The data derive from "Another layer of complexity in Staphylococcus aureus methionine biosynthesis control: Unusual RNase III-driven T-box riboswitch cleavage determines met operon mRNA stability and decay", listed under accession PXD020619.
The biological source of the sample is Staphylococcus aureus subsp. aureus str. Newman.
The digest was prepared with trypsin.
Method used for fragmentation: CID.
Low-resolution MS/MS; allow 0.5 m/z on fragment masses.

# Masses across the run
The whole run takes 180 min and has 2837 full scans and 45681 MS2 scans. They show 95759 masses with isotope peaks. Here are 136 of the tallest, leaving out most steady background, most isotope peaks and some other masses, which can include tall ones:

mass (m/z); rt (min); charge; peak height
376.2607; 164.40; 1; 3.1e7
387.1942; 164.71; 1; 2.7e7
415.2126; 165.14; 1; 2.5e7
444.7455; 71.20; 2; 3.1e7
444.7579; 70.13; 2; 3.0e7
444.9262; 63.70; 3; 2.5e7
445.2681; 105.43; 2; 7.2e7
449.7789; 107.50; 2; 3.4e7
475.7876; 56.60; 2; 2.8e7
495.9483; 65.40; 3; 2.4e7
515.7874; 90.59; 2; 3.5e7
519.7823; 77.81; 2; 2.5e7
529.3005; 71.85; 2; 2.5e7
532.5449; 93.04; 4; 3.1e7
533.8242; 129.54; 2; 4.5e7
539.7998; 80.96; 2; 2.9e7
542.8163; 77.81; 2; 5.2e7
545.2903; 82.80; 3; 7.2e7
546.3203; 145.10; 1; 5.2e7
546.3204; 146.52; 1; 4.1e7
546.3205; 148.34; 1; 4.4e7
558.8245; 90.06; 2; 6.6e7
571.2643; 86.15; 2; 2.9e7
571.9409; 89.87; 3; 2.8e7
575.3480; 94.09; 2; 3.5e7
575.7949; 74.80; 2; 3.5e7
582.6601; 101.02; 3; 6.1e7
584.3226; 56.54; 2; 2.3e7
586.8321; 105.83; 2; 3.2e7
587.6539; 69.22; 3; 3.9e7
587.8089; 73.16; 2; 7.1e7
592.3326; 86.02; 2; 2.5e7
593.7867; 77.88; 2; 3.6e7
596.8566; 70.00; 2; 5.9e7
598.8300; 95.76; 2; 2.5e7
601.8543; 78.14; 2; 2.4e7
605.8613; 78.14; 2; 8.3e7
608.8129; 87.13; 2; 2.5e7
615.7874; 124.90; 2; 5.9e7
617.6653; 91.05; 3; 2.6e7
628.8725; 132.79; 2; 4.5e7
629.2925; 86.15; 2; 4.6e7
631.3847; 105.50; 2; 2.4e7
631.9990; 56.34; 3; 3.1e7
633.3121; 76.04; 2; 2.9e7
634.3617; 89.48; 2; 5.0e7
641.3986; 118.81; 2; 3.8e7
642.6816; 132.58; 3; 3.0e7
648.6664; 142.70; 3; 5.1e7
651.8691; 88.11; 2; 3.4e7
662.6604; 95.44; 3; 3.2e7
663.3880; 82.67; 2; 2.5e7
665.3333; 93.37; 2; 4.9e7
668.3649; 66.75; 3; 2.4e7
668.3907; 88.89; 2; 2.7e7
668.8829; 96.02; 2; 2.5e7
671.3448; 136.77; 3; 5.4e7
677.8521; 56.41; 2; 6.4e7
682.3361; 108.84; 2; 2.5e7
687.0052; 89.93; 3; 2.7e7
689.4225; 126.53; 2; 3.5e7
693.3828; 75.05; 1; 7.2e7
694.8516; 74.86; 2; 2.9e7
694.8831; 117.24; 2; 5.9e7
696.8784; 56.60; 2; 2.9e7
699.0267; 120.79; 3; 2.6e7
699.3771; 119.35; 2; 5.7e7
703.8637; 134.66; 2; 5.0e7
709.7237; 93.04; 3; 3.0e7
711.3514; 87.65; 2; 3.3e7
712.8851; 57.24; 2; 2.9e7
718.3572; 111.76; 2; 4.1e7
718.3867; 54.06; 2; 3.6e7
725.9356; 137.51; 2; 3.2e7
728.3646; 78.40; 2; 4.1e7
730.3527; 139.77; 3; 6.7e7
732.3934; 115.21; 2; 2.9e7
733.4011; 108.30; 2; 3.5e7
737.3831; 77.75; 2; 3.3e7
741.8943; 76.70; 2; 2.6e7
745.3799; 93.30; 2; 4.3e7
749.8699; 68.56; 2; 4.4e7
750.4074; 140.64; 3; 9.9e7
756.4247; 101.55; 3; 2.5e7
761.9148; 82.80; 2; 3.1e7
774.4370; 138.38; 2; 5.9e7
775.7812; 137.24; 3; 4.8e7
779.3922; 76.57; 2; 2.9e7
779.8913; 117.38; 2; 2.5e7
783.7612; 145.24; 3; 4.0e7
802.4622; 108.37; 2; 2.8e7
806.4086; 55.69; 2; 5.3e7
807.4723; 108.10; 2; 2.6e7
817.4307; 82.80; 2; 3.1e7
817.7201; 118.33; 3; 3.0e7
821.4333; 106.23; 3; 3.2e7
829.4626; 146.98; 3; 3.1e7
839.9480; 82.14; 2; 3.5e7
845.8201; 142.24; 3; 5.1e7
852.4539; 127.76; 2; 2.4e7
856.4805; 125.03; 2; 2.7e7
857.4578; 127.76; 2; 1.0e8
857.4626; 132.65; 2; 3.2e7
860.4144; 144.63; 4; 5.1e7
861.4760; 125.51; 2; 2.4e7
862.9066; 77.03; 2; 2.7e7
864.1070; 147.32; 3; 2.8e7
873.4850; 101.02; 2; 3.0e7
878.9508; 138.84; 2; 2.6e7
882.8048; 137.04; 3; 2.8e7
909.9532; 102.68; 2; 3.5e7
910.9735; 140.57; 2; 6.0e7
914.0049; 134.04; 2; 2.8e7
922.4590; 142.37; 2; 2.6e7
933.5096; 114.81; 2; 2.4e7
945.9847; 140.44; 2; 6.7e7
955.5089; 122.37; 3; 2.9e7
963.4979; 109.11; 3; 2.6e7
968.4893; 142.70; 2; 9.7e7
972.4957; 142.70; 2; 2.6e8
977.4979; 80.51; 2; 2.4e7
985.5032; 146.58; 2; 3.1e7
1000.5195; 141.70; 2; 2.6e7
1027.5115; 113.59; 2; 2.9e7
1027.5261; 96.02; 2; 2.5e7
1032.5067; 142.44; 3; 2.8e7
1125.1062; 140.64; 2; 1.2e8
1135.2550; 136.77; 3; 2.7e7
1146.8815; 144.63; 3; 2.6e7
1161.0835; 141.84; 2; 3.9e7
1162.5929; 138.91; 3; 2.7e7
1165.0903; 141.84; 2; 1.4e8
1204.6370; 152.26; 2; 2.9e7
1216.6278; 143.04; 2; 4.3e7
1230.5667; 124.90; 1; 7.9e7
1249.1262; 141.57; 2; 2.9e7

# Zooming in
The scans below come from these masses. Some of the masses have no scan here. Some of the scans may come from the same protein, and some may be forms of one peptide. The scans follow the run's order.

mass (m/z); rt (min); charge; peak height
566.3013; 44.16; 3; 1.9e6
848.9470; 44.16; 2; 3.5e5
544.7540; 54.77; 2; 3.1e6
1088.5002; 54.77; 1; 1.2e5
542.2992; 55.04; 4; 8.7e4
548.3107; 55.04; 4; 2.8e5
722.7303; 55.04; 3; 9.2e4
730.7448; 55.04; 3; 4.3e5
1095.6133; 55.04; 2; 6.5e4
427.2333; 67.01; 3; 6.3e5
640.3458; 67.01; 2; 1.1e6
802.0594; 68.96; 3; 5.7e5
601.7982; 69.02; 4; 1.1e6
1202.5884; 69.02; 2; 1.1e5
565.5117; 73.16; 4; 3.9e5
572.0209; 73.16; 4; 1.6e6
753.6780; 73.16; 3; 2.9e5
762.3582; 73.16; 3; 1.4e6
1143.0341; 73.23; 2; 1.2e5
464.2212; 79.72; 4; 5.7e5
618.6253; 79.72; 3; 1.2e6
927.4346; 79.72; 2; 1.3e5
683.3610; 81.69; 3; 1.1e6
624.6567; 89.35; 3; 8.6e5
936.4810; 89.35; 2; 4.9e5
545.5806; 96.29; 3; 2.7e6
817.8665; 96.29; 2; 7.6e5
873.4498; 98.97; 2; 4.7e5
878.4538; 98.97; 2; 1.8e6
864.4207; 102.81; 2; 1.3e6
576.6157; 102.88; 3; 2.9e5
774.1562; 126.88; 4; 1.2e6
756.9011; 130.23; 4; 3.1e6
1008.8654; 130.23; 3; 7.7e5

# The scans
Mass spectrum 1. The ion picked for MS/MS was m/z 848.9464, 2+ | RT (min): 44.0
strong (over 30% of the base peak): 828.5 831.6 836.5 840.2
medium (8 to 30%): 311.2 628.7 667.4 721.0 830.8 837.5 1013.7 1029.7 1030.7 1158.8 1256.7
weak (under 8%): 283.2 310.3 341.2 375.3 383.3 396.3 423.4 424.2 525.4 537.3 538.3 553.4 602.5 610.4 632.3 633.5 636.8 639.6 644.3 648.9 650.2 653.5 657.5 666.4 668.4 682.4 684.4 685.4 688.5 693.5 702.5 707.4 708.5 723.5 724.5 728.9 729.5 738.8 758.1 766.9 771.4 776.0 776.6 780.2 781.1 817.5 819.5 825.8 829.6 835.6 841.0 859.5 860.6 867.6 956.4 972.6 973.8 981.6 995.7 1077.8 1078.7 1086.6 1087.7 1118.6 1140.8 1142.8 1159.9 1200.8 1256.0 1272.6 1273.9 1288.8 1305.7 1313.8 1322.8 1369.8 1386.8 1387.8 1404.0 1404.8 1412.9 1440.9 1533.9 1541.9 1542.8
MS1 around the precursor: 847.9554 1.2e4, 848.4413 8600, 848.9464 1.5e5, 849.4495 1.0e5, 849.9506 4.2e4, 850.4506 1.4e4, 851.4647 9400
Likeliest peptide: QQALNEGKPENIVEK
Match probability: 99%
Protein: Elongation factor Ts (tsf, P64054)
Peak identities: {"y(3)+": 375.3, "y(5)+": 602.5, "y(7)+": 828.5, "y(9)+": 1013.7, "y(10)+": 1142.8, "y(11)+": 1256.7, "y(11)++": 628.7, "y(12)+": 1369.8, "y(13)+": 1440.9, "y(13)++": 721.0, "b(6)+": 684.4, "b(12)+": 1322.8, "b(3)-H2O+": 310.3, "b(3)-NH3+": 311.2, "b(4)-H2O+": 423.4, "b(4)-NH3+": 424.2, "b(5)-H2O+": 537.3, "b(5)-NH3+": 538.3, "b(6)-H2O+": 666.4, "b(6)-NH3+": 667.4, "b(7)-H2O+": 723.5, "b(12)-NH3+": 1305.7, "b(13)-NH3+": 1404.8, "precursor-H2O++": 840.2, "b(6)-NH3+ 13C": 668.4, "y(7)+ 13C": 829.6}

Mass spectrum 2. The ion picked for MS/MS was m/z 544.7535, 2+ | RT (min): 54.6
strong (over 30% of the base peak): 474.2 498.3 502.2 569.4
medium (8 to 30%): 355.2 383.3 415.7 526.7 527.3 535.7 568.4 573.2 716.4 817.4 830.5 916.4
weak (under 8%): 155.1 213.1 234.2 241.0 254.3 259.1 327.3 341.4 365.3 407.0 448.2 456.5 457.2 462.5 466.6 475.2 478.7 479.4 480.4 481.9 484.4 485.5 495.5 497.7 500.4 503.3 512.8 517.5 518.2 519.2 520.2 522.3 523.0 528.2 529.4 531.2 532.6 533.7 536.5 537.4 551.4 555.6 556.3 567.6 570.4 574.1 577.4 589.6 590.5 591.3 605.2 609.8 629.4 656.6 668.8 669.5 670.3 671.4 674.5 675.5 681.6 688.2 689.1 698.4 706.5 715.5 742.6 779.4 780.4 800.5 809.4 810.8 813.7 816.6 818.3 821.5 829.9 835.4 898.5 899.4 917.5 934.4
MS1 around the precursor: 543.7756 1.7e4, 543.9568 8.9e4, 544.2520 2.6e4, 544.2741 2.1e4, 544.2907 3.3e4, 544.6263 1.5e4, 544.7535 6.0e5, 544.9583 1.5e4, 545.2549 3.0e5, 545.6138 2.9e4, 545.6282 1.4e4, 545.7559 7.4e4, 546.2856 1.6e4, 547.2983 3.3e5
Likeliest peptide: EENFADEVK[+8.0142]
Match probability: 99%
Protein: Elongation factor Ts (tsf, P64054)
Peak identities: {"y(2)+": 254.3, "y(3)+": 383.3, "y(4)+": 498.3, "y(5)+": 569.4, "y(6)+": 716.4, "y(7)+": 830.5, "y(7)++": 415.7, "b(2)+": 259.1, "y(3)-H2O+": 365.3, "y(5)-H2O+": 551.4, "y(6)-H2O+": 698.4, "b(3)-H2O+": 355.2, "b(4)-H2O+": 502.2, "b(5)-H2O+": 573.2, "b(6)-H2O+": 688.2, "b(7)-H2O+": 817.4, "b(8)-H2O+": 916.4, "precursor-H2O++": 535.7, "y(5)+ 13C": 570.4, "b(5)-H2O+ 13C": 574.1, "b(6)-H2O+ 13C": 689.1}

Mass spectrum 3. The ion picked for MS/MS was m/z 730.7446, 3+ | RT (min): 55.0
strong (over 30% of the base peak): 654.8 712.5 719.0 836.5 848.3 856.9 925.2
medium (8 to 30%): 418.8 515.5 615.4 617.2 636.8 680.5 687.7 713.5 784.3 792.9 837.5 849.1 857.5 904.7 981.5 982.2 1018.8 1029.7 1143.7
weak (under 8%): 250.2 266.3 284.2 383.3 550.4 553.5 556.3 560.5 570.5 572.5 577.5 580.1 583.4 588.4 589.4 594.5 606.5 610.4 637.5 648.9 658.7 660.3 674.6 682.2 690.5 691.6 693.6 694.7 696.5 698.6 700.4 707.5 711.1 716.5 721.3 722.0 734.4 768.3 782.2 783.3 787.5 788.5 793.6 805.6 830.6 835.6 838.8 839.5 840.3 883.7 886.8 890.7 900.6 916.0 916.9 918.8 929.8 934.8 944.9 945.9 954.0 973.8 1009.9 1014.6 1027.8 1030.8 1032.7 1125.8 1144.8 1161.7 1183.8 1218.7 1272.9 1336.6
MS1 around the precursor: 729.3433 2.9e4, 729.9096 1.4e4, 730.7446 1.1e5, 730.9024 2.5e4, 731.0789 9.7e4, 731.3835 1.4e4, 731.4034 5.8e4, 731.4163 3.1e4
Likeliest peptide: EVLK[+8.0142]QQALNEGK[+8.0142]PENIVEK[+8.0142]
Match probability: 99%
Protein: Elongation factor Ts (tsf, P64054)
Peak identities: {"y(2)+": 284.2, "y(3)+": 383.3, "y(5)+": 610.4, "y(7)+": 836.5, "y(7)++": 418.8, "y(9)+": 1029.7, "y(9)++": 515.5, "y(12)++": 693.6, "y(14)++": 792.9, "y(15)++": 856.9, "y(16)++": 925.2, "y(16)+++": 617.2, "y(17)++": 981.5, "y(17)+++": 654.8, "y(18)+++": 687.7, "b(5)+": 606.5, "b(6)+": 734.4, "b(9)+": 1032.7, "b(10)+": 1161.7, "b(11)+": 1218.7, "b(15)++": 848.3, "b(16)++": 904.7, "b(18)++": 1018.8, "b(5)-H2O+": 588.4, "b(7)-H2O+": 787.5, "b(8)-H2O+": 900.6, "b(10)-H2O+": 1143.7, "y(11)++ or b(17)+++": 636.8, "y(14)-H2O++ or y(14)-NH3++": 784.3, "y(7)+ 13C": 837.5, "y(9)+ 13C": 1030.8, "b(10)-H2O+ 13C": 1144.8}

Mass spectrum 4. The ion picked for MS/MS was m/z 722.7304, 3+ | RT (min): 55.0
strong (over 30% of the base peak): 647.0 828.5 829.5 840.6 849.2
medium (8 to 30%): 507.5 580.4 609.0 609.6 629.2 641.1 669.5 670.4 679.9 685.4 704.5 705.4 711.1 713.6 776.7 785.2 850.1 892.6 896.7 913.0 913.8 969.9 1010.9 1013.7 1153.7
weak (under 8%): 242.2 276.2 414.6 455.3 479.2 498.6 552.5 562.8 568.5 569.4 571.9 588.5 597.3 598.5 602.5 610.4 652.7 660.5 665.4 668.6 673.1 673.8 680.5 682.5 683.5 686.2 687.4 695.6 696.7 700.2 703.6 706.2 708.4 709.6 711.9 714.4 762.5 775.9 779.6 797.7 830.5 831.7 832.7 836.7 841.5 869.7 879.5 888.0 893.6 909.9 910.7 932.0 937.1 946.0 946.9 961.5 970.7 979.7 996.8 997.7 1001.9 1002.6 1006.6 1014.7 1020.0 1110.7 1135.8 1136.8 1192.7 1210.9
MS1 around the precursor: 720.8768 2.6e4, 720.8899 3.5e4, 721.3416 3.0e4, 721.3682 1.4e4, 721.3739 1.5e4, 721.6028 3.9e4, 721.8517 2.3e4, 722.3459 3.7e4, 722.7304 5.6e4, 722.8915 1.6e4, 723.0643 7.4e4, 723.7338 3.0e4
Compared with scan 3, the neutral mass is about 24.04 Da lighter. Shifted by that mass, divided by the ion's charge: scan 3's y(16)++ to 913.0, y(17)++ to 969.9, y(17)+++ to 647.0, y(18)+++ to 679.9.
Likeliest peptide: EVLKQQALNEGKPENIVEK
Match probability: 99%
Protein: Elongation factor Ts (tsf, P64054)
Peak identities: {"y(2)+": 276.2, "y(7)+": 828.5, "y(9)+": 1013.7, "y(9)++": 507.5, "y(10)++": 571.9, "y(11)++": 629.2, "y(12)++": 685.4, "y(14)++": 785.2, "y(15)++": 849.2, "y(16)++": 913.0, "y(17)++": 969.9, "y(17)+++": 647.0, "y(18)+++": 679.9, "b(10)+": 1153.7, "b(16)++": 896.7, "b(18)++": 1010.9, "b(5)-H2O+": 580.4, "b(6)-H2O+": 708.4, "b(8)-H2O+": 892.6, "y(7)+ 13C": 829.5, "y(9)+ 13C": 1014.7}

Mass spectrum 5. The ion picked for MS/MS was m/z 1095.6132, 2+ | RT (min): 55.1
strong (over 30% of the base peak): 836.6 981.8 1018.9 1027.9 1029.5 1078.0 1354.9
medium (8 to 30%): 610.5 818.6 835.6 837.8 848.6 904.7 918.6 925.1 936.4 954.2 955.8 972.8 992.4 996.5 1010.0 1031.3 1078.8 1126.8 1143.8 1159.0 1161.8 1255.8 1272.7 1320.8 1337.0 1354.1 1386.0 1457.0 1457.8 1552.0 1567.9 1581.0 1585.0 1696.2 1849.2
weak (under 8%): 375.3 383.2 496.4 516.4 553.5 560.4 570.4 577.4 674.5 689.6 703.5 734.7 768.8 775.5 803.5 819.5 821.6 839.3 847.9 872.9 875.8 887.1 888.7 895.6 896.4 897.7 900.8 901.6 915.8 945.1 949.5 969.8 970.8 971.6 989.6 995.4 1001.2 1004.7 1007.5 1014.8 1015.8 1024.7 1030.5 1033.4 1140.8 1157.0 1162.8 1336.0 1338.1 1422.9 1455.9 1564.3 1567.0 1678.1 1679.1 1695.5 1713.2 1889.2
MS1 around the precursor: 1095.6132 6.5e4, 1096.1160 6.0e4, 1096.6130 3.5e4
Same neutral mass as scan 3, at another charge and at about the same time. The peaks in common include scan 3's b(16)++, b(18)++, y(3)+, y(5)+, y(7)+, y(9)+, y(16)++ and y(17)++.
Likeliest peptide: EVLK[+8.0142]QQALNEGK[+8.0142]PENIVEK[+8.0142]
Match probability: 99%
Protein: Elongation factor Ts (tsf, P64054)
Peak identities: {"y(3)+": 383.2, "y(4)+": 496.4, "y(5)+": 610.5, "y(7)+": 836.6, "y(8)+": 972.8, "y(9)+": 1029.5, "y(10)+": 1159.0, "y(11)+": 1272.7, "y(12)+": 1386.0, "y(13)+": 1457.0, "y(14)+": 1585.0, "y(15)+": 1713.2, "y(16)+": 1849.2, "y(16)++": 925.1, "y(17)++": 981.8, "y(18)++": 1031.3, "b(6)+": 734.7, "b(8)+": 918.6, "b(10)+": 1161.8, "b(12)+": 1354.9, "b(14)+": 1581.0, "b(16)++": 904.7, "b(17)++": 954.2, "b(18)++": 1018.9, "y(7)-H2O+": 818.6, "y(10)-H2O+": 1140.8, "y(11)-NH3+": 1255.8, "y(14)-H2O+": 1567.0, "y(14)-NH3+": 1567.9, "b(8)-H2O+": 900.8, "b(9)-H2O+": 1014.8, "b(10)-H2O+": 1143.8, "b(12)-H2O+": 1337.0, "b(17)-H2O+": 1889.2, "a(9)+": 1004.7, "y(7)+ 13C": 837.8, "y(9)+ 13C": 1030.5, "b(10)+ 13C": 1162.8, "b(12)-H2O+ 13C": 1338.1, "y(13)+ 13C": 1457.8}

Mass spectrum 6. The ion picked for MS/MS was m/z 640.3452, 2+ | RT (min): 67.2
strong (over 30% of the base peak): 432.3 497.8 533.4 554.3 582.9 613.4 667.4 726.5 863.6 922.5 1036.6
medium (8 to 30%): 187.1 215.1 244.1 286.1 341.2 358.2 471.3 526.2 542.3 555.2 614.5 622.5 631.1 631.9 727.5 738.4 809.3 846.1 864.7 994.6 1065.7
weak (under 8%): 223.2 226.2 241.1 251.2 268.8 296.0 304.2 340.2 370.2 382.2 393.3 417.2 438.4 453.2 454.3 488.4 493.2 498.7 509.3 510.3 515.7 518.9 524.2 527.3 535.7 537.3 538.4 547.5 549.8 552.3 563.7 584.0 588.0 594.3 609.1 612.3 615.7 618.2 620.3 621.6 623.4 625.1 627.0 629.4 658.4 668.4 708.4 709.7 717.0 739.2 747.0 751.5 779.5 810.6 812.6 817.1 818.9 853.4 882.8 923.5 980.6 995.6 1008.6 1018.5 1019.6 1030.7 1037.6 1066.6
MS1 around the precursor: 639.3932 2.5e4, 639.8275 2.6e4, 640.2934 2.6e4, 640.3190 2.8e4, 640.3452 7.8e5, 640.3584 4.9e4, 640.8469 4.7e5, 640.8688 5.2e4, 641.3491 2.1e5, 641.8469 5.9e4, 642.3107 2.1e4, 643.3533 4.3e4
Likeliest peptide: DVAMHIAAINPK
Match probability: 99%
Protein: Elongation factor Ts (tsf, P64054)
Peak identities: {"y(2)+": 244.1, "y(3)+": 358.2, "y(4)+": 471.3, "y(5)+": 542.3, "y(6)+": 613.4, "y(7)+": 726.5, "y(8)+": 863.6, "y(8)++": 432.3, "y(9)+": 994.6, "y(9)++": 497.8, "y(10)+": 1065.7, "y(10)++": 533.4, "y(11)++": 582.9, "b(2)+": 215.1, "b(3)+": 286.1, "b(4)+": 417.2, "b(5)+": 554.3, "b(6)+": 667.4, "b(7)+": 738.4, "b(8)+": 809.3, "b(9)+": 922.5, "b(10)+": 1036.6, "y(2)-H2O+": 226.2, "y(3)-H2O+": 340.2, "y(3)-NH3+": 341.2, "y(7)-H2O+": 708.4, "b(10)-H2O+": 1018.5, "a(2)+": 187.1, "a(5)+": 526.2, "b(5)+ 13C": 555.2, "y(6)+ 13C": 614.5, "b(6)+ 13C": 668.4, "y(7)+ 13C": 727.5, "b(7)+ 13C": 739.2, "y(8)+ 13C": 864.7, "b(9)+ 13C": 923.5, "y(9)+ 13C": 995.6, "b(10)+ 13C": 1037.6, "y(10)+ 13C": 1066.6}

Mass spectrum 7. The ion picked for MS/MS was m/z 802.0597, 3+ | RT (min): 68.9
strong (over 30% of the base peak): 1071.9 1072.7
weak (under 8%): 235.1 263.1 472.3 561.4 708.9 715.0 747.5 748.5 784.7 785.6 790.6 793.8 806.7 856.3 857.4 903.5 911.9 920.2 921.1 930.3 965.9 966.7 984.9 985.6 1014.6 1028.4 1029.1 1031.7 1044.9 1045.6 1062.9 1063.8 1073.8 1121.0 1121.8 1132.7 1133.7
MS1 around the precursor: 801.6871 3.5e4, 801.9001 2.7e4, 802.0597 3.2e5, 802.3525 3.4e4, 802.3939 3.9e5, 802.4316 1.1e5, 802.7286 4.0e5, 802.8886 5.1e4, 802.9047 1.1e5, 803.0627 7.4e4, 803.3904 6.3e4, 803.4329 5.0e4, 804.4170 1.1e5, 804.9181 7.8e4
Likeliest peptide: YVSSEQVSEEEINHEREVLK
Match probability: 90%
Protein: Elongation factor Ts (tsf, P64054)
Peak identities: {"y(14)++": 856.3, "y(15)++": 920.2, "y(16)++": 984.9, "y(17)++": 1028.4, "y(18)++": 1071.9, "y(18)+++": 715.0, "a(2)+": 235.1}

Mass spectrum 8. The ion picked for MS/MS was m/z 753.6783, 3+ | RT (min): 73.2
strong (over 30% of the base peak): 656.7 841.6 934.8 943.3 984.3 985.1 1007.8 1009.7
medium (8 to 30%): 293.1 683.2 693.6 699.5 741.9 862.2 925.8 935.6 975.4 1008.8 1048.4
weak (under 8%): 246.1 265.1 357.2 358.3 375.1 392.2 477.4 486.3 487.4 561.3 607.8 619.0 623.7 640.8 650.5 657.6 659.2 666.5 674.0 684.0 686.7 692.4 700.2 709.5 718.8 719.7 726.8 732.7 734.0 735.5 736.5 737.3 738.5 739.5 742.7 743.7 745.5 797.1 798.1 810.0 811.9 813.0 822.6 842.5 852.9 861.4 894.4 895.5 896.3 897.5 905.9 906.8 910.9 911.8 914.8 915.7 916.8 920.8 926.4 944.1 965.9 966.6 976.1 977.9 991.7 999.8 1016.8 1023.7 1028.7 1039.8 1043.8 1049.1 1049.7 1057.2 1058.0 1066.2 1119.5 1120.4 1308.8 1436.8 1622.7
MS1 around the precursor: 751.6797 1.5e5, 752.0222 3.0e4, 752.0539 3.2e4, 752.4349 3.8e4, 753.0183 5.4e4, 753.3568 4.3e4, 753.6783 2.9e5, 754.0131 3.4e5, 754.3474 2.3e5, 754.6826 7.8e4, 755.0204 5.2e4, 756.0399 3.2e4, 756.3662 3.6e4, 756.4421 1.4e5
Likeliest peptide: YEVGEGMEKREENFADEVK
Match probability: 99%
Protein: Elongation factor Ts (tsf, P64054)
Peak identities: {"y(2)+": 246.1, "y(5)+": 561.3, "y(7)+": 822.6, "y(10)++": 619.0, "y(11)++": 683.2, "y(13)++": 813.0, "y(14)++": 841.6, "y(15)++": 905.9, "y(16)++": 934.8, "y(17)++": 984.3, "y(17)+++": 656.7, "b(2)+": 293.1, "b(3)+": 392.2, "b(16)++": 943.3, "b(17)++": 1007.8, "y(3)-H2O+": 357.2, "y(18)-H2O+++": 693.6, "a(2)+": 265.1, "y(16)-H2O++ or y(16)-NH3++": 925.8, "y(17)-H2O++ or y(17)-NH3++": 975.4}

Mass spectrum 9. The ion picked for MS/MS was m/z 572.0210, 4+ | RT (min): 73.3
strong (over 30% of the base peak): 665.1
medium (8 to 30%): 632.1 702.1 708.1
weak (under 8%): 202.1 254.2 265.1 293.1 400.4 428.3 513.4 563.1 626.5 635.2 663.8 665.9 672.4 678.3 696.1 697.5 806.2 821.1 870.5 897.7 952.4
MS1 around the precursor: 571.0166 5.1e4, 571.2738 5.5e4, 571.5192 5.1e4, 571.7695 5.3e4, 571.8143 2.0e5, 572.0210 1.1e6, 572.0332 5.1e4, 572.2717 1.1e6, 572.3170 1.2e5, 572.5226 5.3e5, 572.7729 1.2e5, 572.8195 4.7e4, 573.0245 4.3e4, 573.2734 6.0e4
Likeliest peptide: YEVGEGMEK[+8.0142]R[+10.0083]EENFADEVK[+8.0142]
Match probability: 90%
Protein: Elongation factor Ts (tsf, P64054)
Peak identities: {"y(16)+++": 632.1, "y(17)+++": 665.1, "y(18)+++": 708.1, "b(2)+": 293.1, "y(18)-H2O+++": 702.1, "a(2)+": 265.1}

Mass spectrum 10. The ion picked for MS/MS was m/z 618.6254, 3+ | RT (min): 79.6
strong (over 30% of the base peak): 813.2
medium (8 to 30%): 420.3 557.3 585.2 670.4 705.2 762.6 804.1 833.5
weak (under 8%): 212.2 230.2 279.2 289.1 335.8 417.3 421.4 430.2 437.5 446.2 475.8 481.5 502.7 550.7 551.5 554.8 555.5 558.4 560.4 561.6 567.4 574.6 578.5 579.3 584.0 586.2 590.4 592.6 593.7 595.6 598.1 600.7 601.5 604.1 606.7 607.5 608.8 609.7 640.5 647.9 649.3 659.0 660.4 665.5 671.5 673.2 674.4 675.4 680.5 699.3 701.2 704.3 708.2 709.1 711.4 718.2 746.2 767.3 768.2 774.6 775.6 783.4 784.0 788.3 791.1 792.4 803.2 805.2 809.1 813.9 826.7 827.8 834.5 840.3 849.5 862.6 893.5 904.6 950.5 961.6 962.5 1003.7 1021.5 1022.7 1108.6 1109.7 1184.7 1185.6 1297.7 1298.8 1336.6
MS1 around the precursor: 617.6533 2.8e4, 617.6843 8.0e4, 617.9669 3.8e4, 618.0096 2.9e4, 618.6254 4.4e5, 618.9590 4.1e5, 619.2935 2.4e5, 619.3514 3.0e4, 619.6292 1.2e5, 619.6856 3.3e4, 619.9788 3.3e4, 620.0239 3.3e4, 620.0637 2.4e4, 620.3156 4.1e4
Likeliest peptide: TKTDNDAFGAYLHMGGR
Match probability: 99%
Protein: Elongation factor Ts (tsf, P64054)
Peak identities: {"y(3)+": 289.1, "y(4)+": 420.3, "y(5)+": 557.3, "y(5)++": 279.2, "y(6)+": 670.4, "y(7)+": 833.5, "y(7)++": 417.3, "y(8)+": 904.6, "y(9)+": 961.6, "y(9)++": 481.5, "y(10)+": 1108.6, "y(10)++": 554.8, "y(11)++": 590.4, "y(12)++": 647.9, "y(13)++": 705.2, "y(14)++": 762.6, "y(15)++": 813.2, "y(16)+++": 585.2, "b(2)+": 230.2, "b(4)+": 446.2, "b(6)+": 675.4, "b(10)+": 1021.5, "b(11)+": 1184.7, "b(12)+": 1297.7, "b(14)++": 783.4, "y(15)-H2O++": 804.1, "y(4)+ 13C": 421.4, "y(5)+ 13C": 558.4, "y(6)+ 13C": 671.5, "y(7)+ 13C": 834.5, "y(9)+ 13C": 962.5, "b(10)+ 13C": 1022.7, "y(10)+ 13C": 1109.7, "b(11)+ 13C": 1185.6, "b(12)+ 13C": 1298.8}

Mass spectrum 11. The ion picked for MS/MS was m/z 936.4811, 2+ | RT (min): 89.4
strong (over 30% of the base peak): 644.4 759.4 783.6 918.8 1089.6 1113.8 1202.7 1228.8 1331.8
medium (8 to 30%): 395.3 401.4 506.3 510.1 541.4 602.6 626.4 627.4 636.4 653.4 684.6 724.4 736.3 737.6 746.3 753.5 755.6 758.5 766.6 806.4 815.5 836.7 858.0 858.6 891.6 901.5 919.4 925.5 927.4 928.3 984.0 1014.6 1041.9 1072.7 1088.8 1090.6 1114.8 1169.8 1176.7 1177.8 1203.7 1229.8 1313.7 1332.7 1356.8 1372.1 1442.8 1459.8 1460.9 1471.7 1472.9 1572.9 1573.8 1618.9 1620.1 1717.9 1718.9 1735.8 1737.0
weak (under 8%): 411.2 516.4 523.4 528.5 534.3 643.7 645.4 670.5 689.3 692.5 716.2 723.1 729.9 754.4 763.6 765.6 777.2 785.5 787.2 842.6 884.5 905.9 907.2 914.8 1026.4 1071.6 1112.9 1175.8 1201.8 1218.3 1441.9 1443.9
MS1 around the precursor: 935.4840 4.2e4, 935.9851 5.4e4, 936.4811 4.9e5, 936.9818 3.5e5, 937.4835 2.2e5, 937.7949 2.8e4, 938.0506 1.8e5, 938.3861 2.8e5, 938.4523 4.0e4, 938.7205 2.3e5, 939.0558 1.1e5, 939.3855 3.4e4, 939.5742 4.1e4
Likeliest peptide: K[+8.0142]YLQEIC[+57.0215]AVDQDFVK[+8.0142]
Match probability: 99%
Protein: Elongation factor Ts (tsf, P64054)
Peak identities: {"y(3)+": 401.4, "y(4)+": 516.4, "y(5)+": 644.4, "y(6)+": 759.4, "y(7)+": 858.6, "y(9)+": 1089.6, "y(10)+": 1202.7, "y(11)+": 1331.8, "y(12)+": 1459.8, "y(13)+": 1572.9, "y(13)++": 787.2, "y(14)+": 1735.8, "b(4)+": 541.4, "b(5)+": 670.5, "b(6)+": 783.6, "b(8)+": 1014.6, "b(9)+": 1113.8, "b(10)+": 1228.8, "b(11)+": 1356.8, "b(12)+": 1471.7, "b(13)+": 1618.9, "b(14)+": 1717.9, "y(5)-H2O+": 626.4, "y(9)-H2O+": 1071.6, "y(9)-NH3+": 1072.7, "y(11)-H2O+": 1313.7, "y(12)-H2O+": 1441.9, "y(12)-NH3+": 1442.8, "b(3)-H2O+": 395.3, "b(4)-H2O+": 523.4, "b(5)-NH3+": 653.4, "b(6)-H2O+": 765.6, "b(6)-NH3+": 766.6, "b(7)-H2O+": 925.5, "a(6)+": 755.6, "precursor-H2O++": 927.4, "y(5)+ 13C": 645.4, "y(9)+ 13C": 1090.6, "b(9)+ 13C": 1114.8, "y(10)+ 13C": 1203.7, "b(10)+ 13C": 1229.8, "y(11)+ 13C": 1332.7, "y(12)-NH3+ 13C": 1443.9, "y(12)+ 13C": 1460.9, "b(12)+ 13C": 1472.9, "y(13)+ 13C": 1573.8, "b(14)+ 13C": 1718.9, "y(14)+ 13C": 1737.0}

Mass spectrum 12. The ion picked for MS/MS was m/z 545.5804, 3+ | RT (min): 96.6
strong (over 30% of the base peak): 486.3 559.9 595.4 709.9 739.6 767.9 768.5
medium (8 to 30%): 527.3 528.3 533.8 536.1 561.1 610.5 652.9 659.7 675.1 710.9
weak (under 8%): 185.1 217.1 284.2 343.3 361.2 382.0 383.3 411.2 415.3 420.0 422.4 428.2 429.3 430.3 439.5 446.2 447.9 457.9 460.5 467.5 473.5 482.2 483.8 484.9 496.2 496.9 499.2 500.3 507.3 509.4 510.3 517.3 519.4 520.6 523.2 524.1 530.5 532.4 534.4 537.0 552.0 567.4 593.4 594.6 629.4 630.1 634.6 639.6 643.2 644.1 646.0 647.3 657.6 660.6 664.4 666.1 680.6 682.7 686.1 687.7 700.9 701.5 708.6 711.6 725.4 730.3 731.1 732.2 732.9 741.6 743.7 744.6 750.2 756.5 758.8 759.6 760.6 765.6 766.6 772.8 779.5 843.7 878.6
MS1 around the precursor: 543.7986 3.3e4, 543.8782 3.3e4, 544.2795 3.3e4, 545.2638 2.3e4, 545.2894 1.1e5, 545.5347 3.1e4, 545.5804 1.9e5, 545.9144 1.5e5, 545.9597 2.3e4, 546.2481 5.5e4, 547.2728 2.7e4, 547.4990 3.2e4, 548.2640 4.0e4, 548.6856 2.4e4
Likeliest peptide: TDNDAFGAYLHMGGR[+10.0083]
Match probability: 99%
Protein: Elongation factor Ts (tsf, P64054)
Peak identities: {"y(1)+": 185.1, "y(4)+": 430.3, "y(5)+": 567.4, "y(9)++": 486.3, "y(10)++": 559.9, "y(11)++": 595.4, "y(12)++": 652.9, "y(13)++": 709.9, "b(2)+": 217.1, "b(4)+": 446.2, "b(5)+": 517.3, "b(6)+": 664.4, "b(12)-H2O++": 659.7}

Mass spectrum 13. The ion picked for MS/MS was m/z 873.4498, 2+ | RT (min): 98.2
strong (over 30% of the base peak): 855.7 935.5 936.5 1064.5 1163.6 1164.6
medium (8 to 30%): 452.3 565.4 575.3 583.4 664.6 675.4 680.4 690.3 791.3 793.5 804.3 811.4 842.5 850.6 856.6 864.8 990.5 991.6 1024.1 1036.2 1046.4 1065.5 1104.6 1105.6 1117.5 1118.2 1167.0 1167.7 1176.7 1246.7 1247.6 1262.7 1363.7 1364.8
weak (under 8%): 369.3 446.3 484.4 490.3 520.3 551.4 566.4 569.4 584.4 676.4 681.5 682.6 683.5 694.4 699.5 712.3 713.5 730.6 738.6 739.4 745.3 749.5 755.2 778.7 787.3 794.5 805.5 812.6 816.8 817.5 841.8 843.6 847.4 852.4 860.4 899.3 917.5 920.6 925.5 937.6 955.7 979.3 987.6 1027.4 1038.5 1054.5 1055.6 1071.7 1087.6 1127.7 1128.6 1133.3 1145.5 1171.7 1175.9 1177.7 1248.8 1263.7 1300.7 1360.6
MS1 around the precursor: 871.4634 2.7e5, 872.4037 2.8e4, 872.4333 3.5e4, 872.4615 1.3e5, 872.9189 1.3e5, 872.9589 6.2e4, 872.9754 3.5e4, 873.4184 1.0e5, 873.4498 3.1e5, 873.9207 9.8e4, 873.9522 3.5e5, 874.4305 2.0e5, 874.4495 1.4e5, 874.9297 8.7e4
Likeliest peptide: IGVLTVVEGSTDEEAAR
Match probability: 99%
Protein: Elongation factor Ts (tsf, P64054)
Peak identities: {"y(4)+": 446.3, "y(5)+": 575.3, "y(6)+": 690.3, "y(7)+": 791.3, "y(9)+": 935.5, "y(10)+": 1064.5, "y(11)+": 1163.6, "y(12)+": 1262.7, "y(13)+": 1363.7, "b(5)+": 484.4, "b(6)+": 583.4, "b(8)+": 811.4, "b(10)+": 955.7, "b(12)+": 1171.7, "b(13)+": 1300.7, "y(8)-H2O+": 860.4, "y(10)-H2O+": 1046.4, "y(11)-H2O+": 1145.5, "b(6)-H2O+": 565.4, "b(7)-H2O+": 664.6, "b(8)-H2O+": 793.5, "b(9)-H2O+": 850.6, "b(11)-H2O+": 1038.5, "precursor-H2O++": 864.8, "b(6)+ 13C": 584.4, "b(8)-H2O+ 13C": 794.5, "b(8)+ 13C": 812.6, "y(9)+ 13C": 936.5, "y(10)+ 13C": 1065.5, "y(11)+ 13C": 1164.6, "y(12)+ 13C": 1263.7, "y(13)+ 13C": 1364.8}

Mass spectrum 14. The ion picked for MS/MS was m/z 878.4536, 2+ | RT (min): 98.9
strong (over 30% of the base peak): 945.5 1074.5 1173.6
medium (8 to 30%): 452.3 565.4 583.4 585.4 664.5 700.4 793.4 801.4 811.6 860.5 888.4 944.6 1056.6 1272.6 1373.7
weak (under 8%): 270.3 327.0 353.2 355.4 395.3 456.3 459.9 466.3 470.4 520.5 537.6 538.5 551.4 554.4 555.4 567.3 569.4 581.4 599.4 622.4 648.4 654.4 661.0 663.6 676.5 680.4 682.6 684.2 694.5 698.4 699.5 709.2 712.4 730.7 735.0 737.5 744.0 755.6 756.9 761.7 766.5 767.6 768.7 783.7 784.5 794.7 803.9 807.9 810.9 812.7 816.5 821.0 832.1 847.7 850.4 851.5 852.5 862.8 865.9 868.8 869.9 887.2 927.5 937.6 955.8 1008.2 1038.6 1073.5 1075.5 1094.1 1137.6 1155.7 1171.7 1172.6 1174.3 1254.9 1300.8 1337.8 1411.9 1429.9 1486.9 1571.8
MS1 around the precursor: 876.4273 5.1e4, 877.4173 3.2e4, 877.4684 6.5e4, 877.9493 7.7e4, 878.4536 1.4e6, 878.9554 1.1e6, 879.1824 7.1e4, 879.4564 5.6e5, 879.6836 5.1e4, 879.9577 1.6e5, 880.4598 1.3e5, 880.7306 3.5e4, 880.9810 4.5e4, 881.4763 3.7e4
Relative to scan 13, the neutral mass is about 10.01 Da heavier. The peaks in common include that scan's b(6)+, b(8)+, b(10)+, b(12)+ and b(13)+. Shifted by that mass: scan 13's y(5)+ to 585.4, y(6)+ to 700.4, y(7)+ to 801.4, y(9)+ to 945.5, y(10)+ to 1074.5.
Likeliest peptide: IGVLTVVEGSTDEEAAR[+10.0083]
Match probability: 99%
Protein: Elongation factor Ts (tsf, P64054)
Peak identities: {"y(5)+": 585.4, "y(6)+": 700.4, "y(7)+": 801.4, "y(8)+": 888.4, "y(9)+": 945.5, "y(10)+": 1074.5, "y(11)+": 1173.6, "y(12)+": 1272.6, "y(13)+": 1373.7, "y(14)+": 1486.9, "y(14)++": 744.0, "y(15)++": 793.4, "b(3)+": 270.3, "b(6)+": 583.4, "b(7)+": 682.6, "b(8)+": 811.6, "b(10)+": 955.8, "b(11)+": 1056.6, "b(12)+": 1171.7, "b(13)+": 1300.8, "b(14)+": 1429.9, "b(16)+": 1571.8, "y(5)-H2O+": 567.3, "b(5)-H2O+": 466.3, "b(6)-H2O+": 565.4, "b(7)-H2O+": 664.5, "b(10)-H2O+": 937.6, "b(11)-H2O+": 1038.6, "a(4)+": 355.4, "a(6)+": 555.4, "a(7)+": 654.4, "b(8)+ 13C": 812.7, "y(10)+ 13C": 1075.5}

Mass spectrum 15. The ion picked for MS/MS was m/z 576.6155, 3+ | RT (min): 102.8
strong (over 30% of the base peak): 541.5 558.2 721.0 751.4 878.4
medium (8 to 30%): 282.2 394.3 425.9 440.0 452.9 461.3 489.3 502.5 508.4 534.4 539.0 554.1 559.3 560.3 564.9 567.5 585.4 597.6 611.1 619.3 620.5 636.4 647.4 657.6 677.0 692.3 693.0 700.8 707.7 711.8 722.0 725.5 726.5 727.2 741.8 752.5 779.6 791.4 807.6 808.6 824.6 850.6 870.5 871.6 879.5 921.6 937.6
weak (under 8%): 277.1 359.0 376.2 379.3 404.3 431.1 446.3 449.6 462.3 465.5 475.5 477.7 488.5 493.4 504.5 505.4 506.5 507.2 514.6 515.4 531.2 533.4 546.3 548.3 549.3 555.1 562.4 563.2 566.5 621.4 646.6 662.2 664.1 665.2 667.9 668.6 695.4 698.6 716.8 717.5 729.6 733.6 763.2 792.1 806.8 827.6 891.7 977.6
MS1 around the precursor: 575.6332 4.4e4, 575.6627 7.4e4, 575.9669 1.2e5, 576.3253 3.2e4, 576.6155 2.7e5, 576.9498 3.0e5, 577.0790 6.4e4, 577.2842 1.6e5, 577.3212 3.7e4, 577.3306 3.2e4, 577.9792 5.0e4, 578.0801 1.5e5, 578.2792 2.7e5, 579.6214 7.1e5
Likeliest peptide: YLQEIC[+57.0215]AVDQDFVK
Match probability: 99%
Protein: Elongation factor Ts (tsf, P64054)
Peak identities: {"y(4)+": 508.4, "y(5)+": 636.4, "y(6)+": 751.4, "y(7)+": 850.6, "y(7)++": 425.9, "y(8)+": 921.6, "y(8)++": 461.3, "y(9)++": 541.5, "b(2)+": 277.1, "b(4)+": 534.4, "b(5)+": 647.4, "b(6)+": 807.6, "b(7)+": 878.4, "b(7)++": 440.0, "b(8)+": 977.6, "b(8)++": 489.3, "b(10)++": 611.1, "b(12)++": 741.8, "b(13)++": 791.4, "y(5)-NH3+ or a(5)+": 619.3, "y(6)+ 13C": 752.5, "b(6)+ 13C": 808.6, "b(7)+ 13C": 879.5}

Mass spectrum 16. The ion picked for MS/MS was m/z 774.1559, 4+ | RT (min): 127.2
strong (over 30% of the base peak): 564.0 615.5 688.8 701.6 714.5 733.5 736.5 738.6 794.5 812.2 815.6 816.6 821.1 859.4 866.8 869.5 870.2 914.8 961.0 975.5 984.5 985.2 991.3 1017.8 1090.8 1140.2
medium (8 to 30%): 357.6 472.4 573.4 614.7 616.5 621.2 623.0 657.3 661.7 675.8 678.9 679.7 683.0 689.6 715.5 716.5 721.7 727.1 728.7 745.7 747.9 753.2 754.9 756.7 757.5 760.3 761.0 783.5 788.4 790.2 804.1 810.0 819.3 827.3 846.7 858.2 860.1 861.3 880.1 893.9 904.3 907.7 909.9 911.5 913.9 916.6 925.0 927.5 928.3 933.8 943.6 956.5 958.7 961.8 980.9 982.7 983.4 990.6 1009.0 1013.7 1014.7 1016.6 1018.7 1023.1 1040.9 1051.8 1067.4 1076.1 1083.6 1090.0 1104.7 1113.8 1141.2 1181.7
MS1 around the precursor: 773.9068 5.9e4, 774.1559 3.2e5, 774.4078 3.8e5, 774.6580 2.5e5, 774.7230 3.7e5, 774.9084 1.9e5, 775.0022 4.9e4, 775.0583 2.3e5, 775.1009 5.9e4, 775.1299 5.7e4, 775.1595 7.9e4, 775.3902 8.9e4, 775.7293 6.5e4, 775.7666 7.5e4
Against scan 11, this peptide measures about 1221.65 Da heavier. Recurring here: that scan's b(6)+, b(8)+ and b(9)+.
Likeliest peptide: K[+8.0142]YLQEIC[+57.0215]AVDQDFVK[+8.0142]NPDVTVEAFLK[+8.0142]
Match probability: 99%
Protein: Elongation factor Ts (tsf, P64054)
Peak identities: {"y(5)+": 615.5, "y(6)+": 714.5, "y(7)+": 815.6, "y(8)+": 914.8, "y(10)++": 564.0, "y(13)++": 738.6, "y(14)++": 812.2, "y(15)++": 869.5, "y(16)++": 933.8, "y(17)++": 991.3, "y(18)++": 1040.9, "y(19)++": 1076.1, "b(6)+": 783.5, "b(7)+": 943.6, "b(7)++": 472.4, "b(8)+": 1014.7, "b(9)+": 1113.8, "b(12)++": 736.5, "b(13)++": 810.0, "b(14)++": 859.4, "b(15)++": 927.5, "b(16)++": 984.5, "b(18)++": 1090.8, "b(19)++": 1140.2, "b(20)+++": 794.5, "y(5)+ 13C": 616.5, "y(6)+ 13C": 715.5, "y(7)+ 13C": 816.6}

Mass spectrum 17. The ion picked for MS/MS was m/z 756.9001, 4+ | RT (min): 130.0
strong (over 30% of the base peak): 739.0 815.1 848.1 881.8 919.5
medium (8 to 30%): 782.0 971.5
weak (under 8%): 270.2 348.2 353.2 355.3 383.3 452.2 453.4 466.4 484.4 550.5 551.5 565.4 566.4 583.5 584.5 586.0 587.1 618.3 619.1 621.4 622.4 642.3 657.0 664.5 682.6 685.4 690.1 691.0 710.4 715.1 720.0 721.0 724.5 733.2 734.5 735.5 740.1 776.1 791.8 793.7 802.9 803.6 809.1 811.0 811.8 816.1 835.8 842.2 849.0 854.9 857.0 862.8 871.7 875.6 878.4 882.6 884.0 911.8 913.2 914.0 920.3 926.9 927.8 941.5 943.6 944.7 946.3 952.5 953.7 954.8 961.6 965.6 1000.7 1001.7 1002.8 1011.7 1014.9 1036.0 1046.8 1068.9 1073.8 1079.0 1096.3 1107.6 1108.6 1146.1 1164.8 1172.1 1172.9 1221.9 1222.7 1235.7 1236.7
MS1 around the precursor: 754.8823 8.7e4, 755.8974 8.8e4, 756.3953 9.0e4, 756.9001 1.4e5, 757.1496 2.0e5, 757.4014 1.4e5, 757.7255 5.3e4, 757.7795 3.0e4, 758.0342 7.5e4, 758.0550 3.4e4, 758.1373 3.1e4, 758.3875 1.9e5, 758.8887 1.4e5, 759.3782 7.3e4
Likeliest peptide: IGVLTVVEGSTDEEAAR[+10.0083]DVAMHIAAINPK[+8.0142]
Match probability: 99%
Protein: Elongation factor Ts (tsf, P64054)
Peak identities: {"y(6)+": 621.4, "y(7)+": 734.5, "y(21)+++": 739.0, "y(22)+++": 782.0, "y(23)++": 1221.9, "y(23)+++": 815.1, "y(24)+++": 848.1, "y(25)+++": 881.8, "y(26)+++": 919.5, "y(28)+++": 971.5, "b(6)+": 583.5, "b(6)+ 13C": 584.5, "y(6)+ 13C": 622.4, "y(7)+ 13C": 735.5}

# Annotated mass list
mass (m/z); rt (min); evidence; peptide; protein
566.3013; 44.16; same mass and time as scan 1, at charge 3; QQALNEGKPENIVEK; tsf
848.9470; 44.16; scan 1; QQALNEGKPENIVEK; tsf
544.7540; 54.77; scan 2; EENFADEVK[+8.0142]; tsf
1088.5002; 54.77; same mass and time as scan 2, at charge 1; EENFADEVK[+8.0142]; tsf
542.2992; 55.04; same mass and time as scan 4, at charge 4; EVLKQQALNEGKPENIVEK; tsf
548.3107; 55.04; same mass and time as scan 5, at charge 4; EVLK[+8.0142]QQALNEGK[+8.0142]PENIVEK[+8.0142]; tsf
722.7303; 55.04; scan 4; EVLKQQALNEGKPENIVEK; tsf
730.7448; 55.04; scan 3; EVLK[+8.0142]QQALNEGK[+8.0142]PENIVEK[+8.0142]; tsf
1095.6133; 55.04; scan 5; EVLK[+8.0142]QQALNEGK[+8.0142]PENIVEK[+8.0142]; tsf
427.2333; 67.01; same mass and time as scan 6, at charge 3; DVAMHIAAINPK; tsf
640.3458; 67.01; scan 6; DVAMHIAAINPK; tsf
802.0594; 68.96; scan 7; YVSSEQVSEEEINHEREVLK; tsf
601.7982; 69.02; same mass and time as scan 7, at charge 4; YVSSEQVSEEEINHEREVLK; tsf
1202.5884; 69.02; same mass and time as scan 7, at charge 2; YVSSEQVSEEEINHEREVLK; tsf
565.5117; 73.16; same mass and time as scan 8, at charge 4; YEVGEGMEKREENFADEVK; tsf
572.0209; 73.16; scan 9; YEVGEGMEK[+8.0142]R[+10.0083]EENFADEVK[+8.0142]; tsf
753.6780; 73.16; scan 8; YEVGEGMEKREENFADEVK; tsf
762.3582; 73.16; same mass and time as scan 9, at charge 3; YEVGEGMEK[+8.0142]R[+10.0083]EENFADEVK[+8.0142]; tsf
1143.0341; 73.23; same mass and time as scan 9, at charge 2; YEVGEGMEK[+8.0142]R[+10.0083]EENFADEVK[+8.0142]; tsf
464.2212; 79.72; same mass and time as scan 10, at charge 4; TKTDNDAFGAYLHMGGR; tsf
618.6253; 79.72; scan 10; TKTDNDAFGAYLHMGGR; tsf
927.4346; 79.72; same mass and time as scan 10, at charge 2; TKTDNDAFGAYLHMGGR; tsf
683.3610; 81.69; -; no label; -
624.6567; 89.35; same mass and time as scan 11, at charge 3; K[+8.0142]YLQEIC[+57.0215]AVDQDFVK[+8.0142]; tsf
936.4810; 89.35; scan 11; K[+8.0142]YLQEIC[+57.0215]AVDQDFVK[+8.0142]; tsf
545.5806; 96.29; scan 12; TDNDAFGAYLHMGGR[+10.0083]; tsf
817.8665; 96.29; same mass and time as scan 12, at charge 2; TDNDAFGAYLHMGGR[+10.0083]; tsf
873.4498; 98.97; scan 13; IGVLTVVEGSTDEEAAR; tsf
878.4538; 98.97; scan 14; IGVLTVVEGSTDEEAAR[+10.0083]; tsf
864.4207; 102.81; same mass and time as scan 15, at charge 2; YLQEIC[+57.0215]AVDQDFVK; tsf
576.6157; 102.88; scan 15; YLQEIC[+57.0215]AVDQDFVK; tsf
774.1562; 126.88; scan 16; K[+8.0142]YLQEIC[+57.0215]AVDQDFVK[+8.0142]NPDVTVEAFLK[+8.0142]; tsf
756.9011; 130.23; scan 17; IGVLTVVEGSTDEEAAR[+10.0083]DVAMHIAAINPK[+8.0142]; tsf
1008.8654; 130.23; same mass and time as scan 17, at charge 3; IGVLTVVEGSTDEEAAR[+10.0083]DVAMHIAAINPK[+8.0142]; tsf

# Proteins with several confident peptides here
- Scans 1, 2, 3, 4, 5, 6, 7, 8, 9, 10, 11, 12, 13, 14, 15, 16 and 17: 13 peptides of Elongation factor Ts (tsf, P64054). These scans cover residues 146-226, 234-259 and 271-289 of its 293 residues.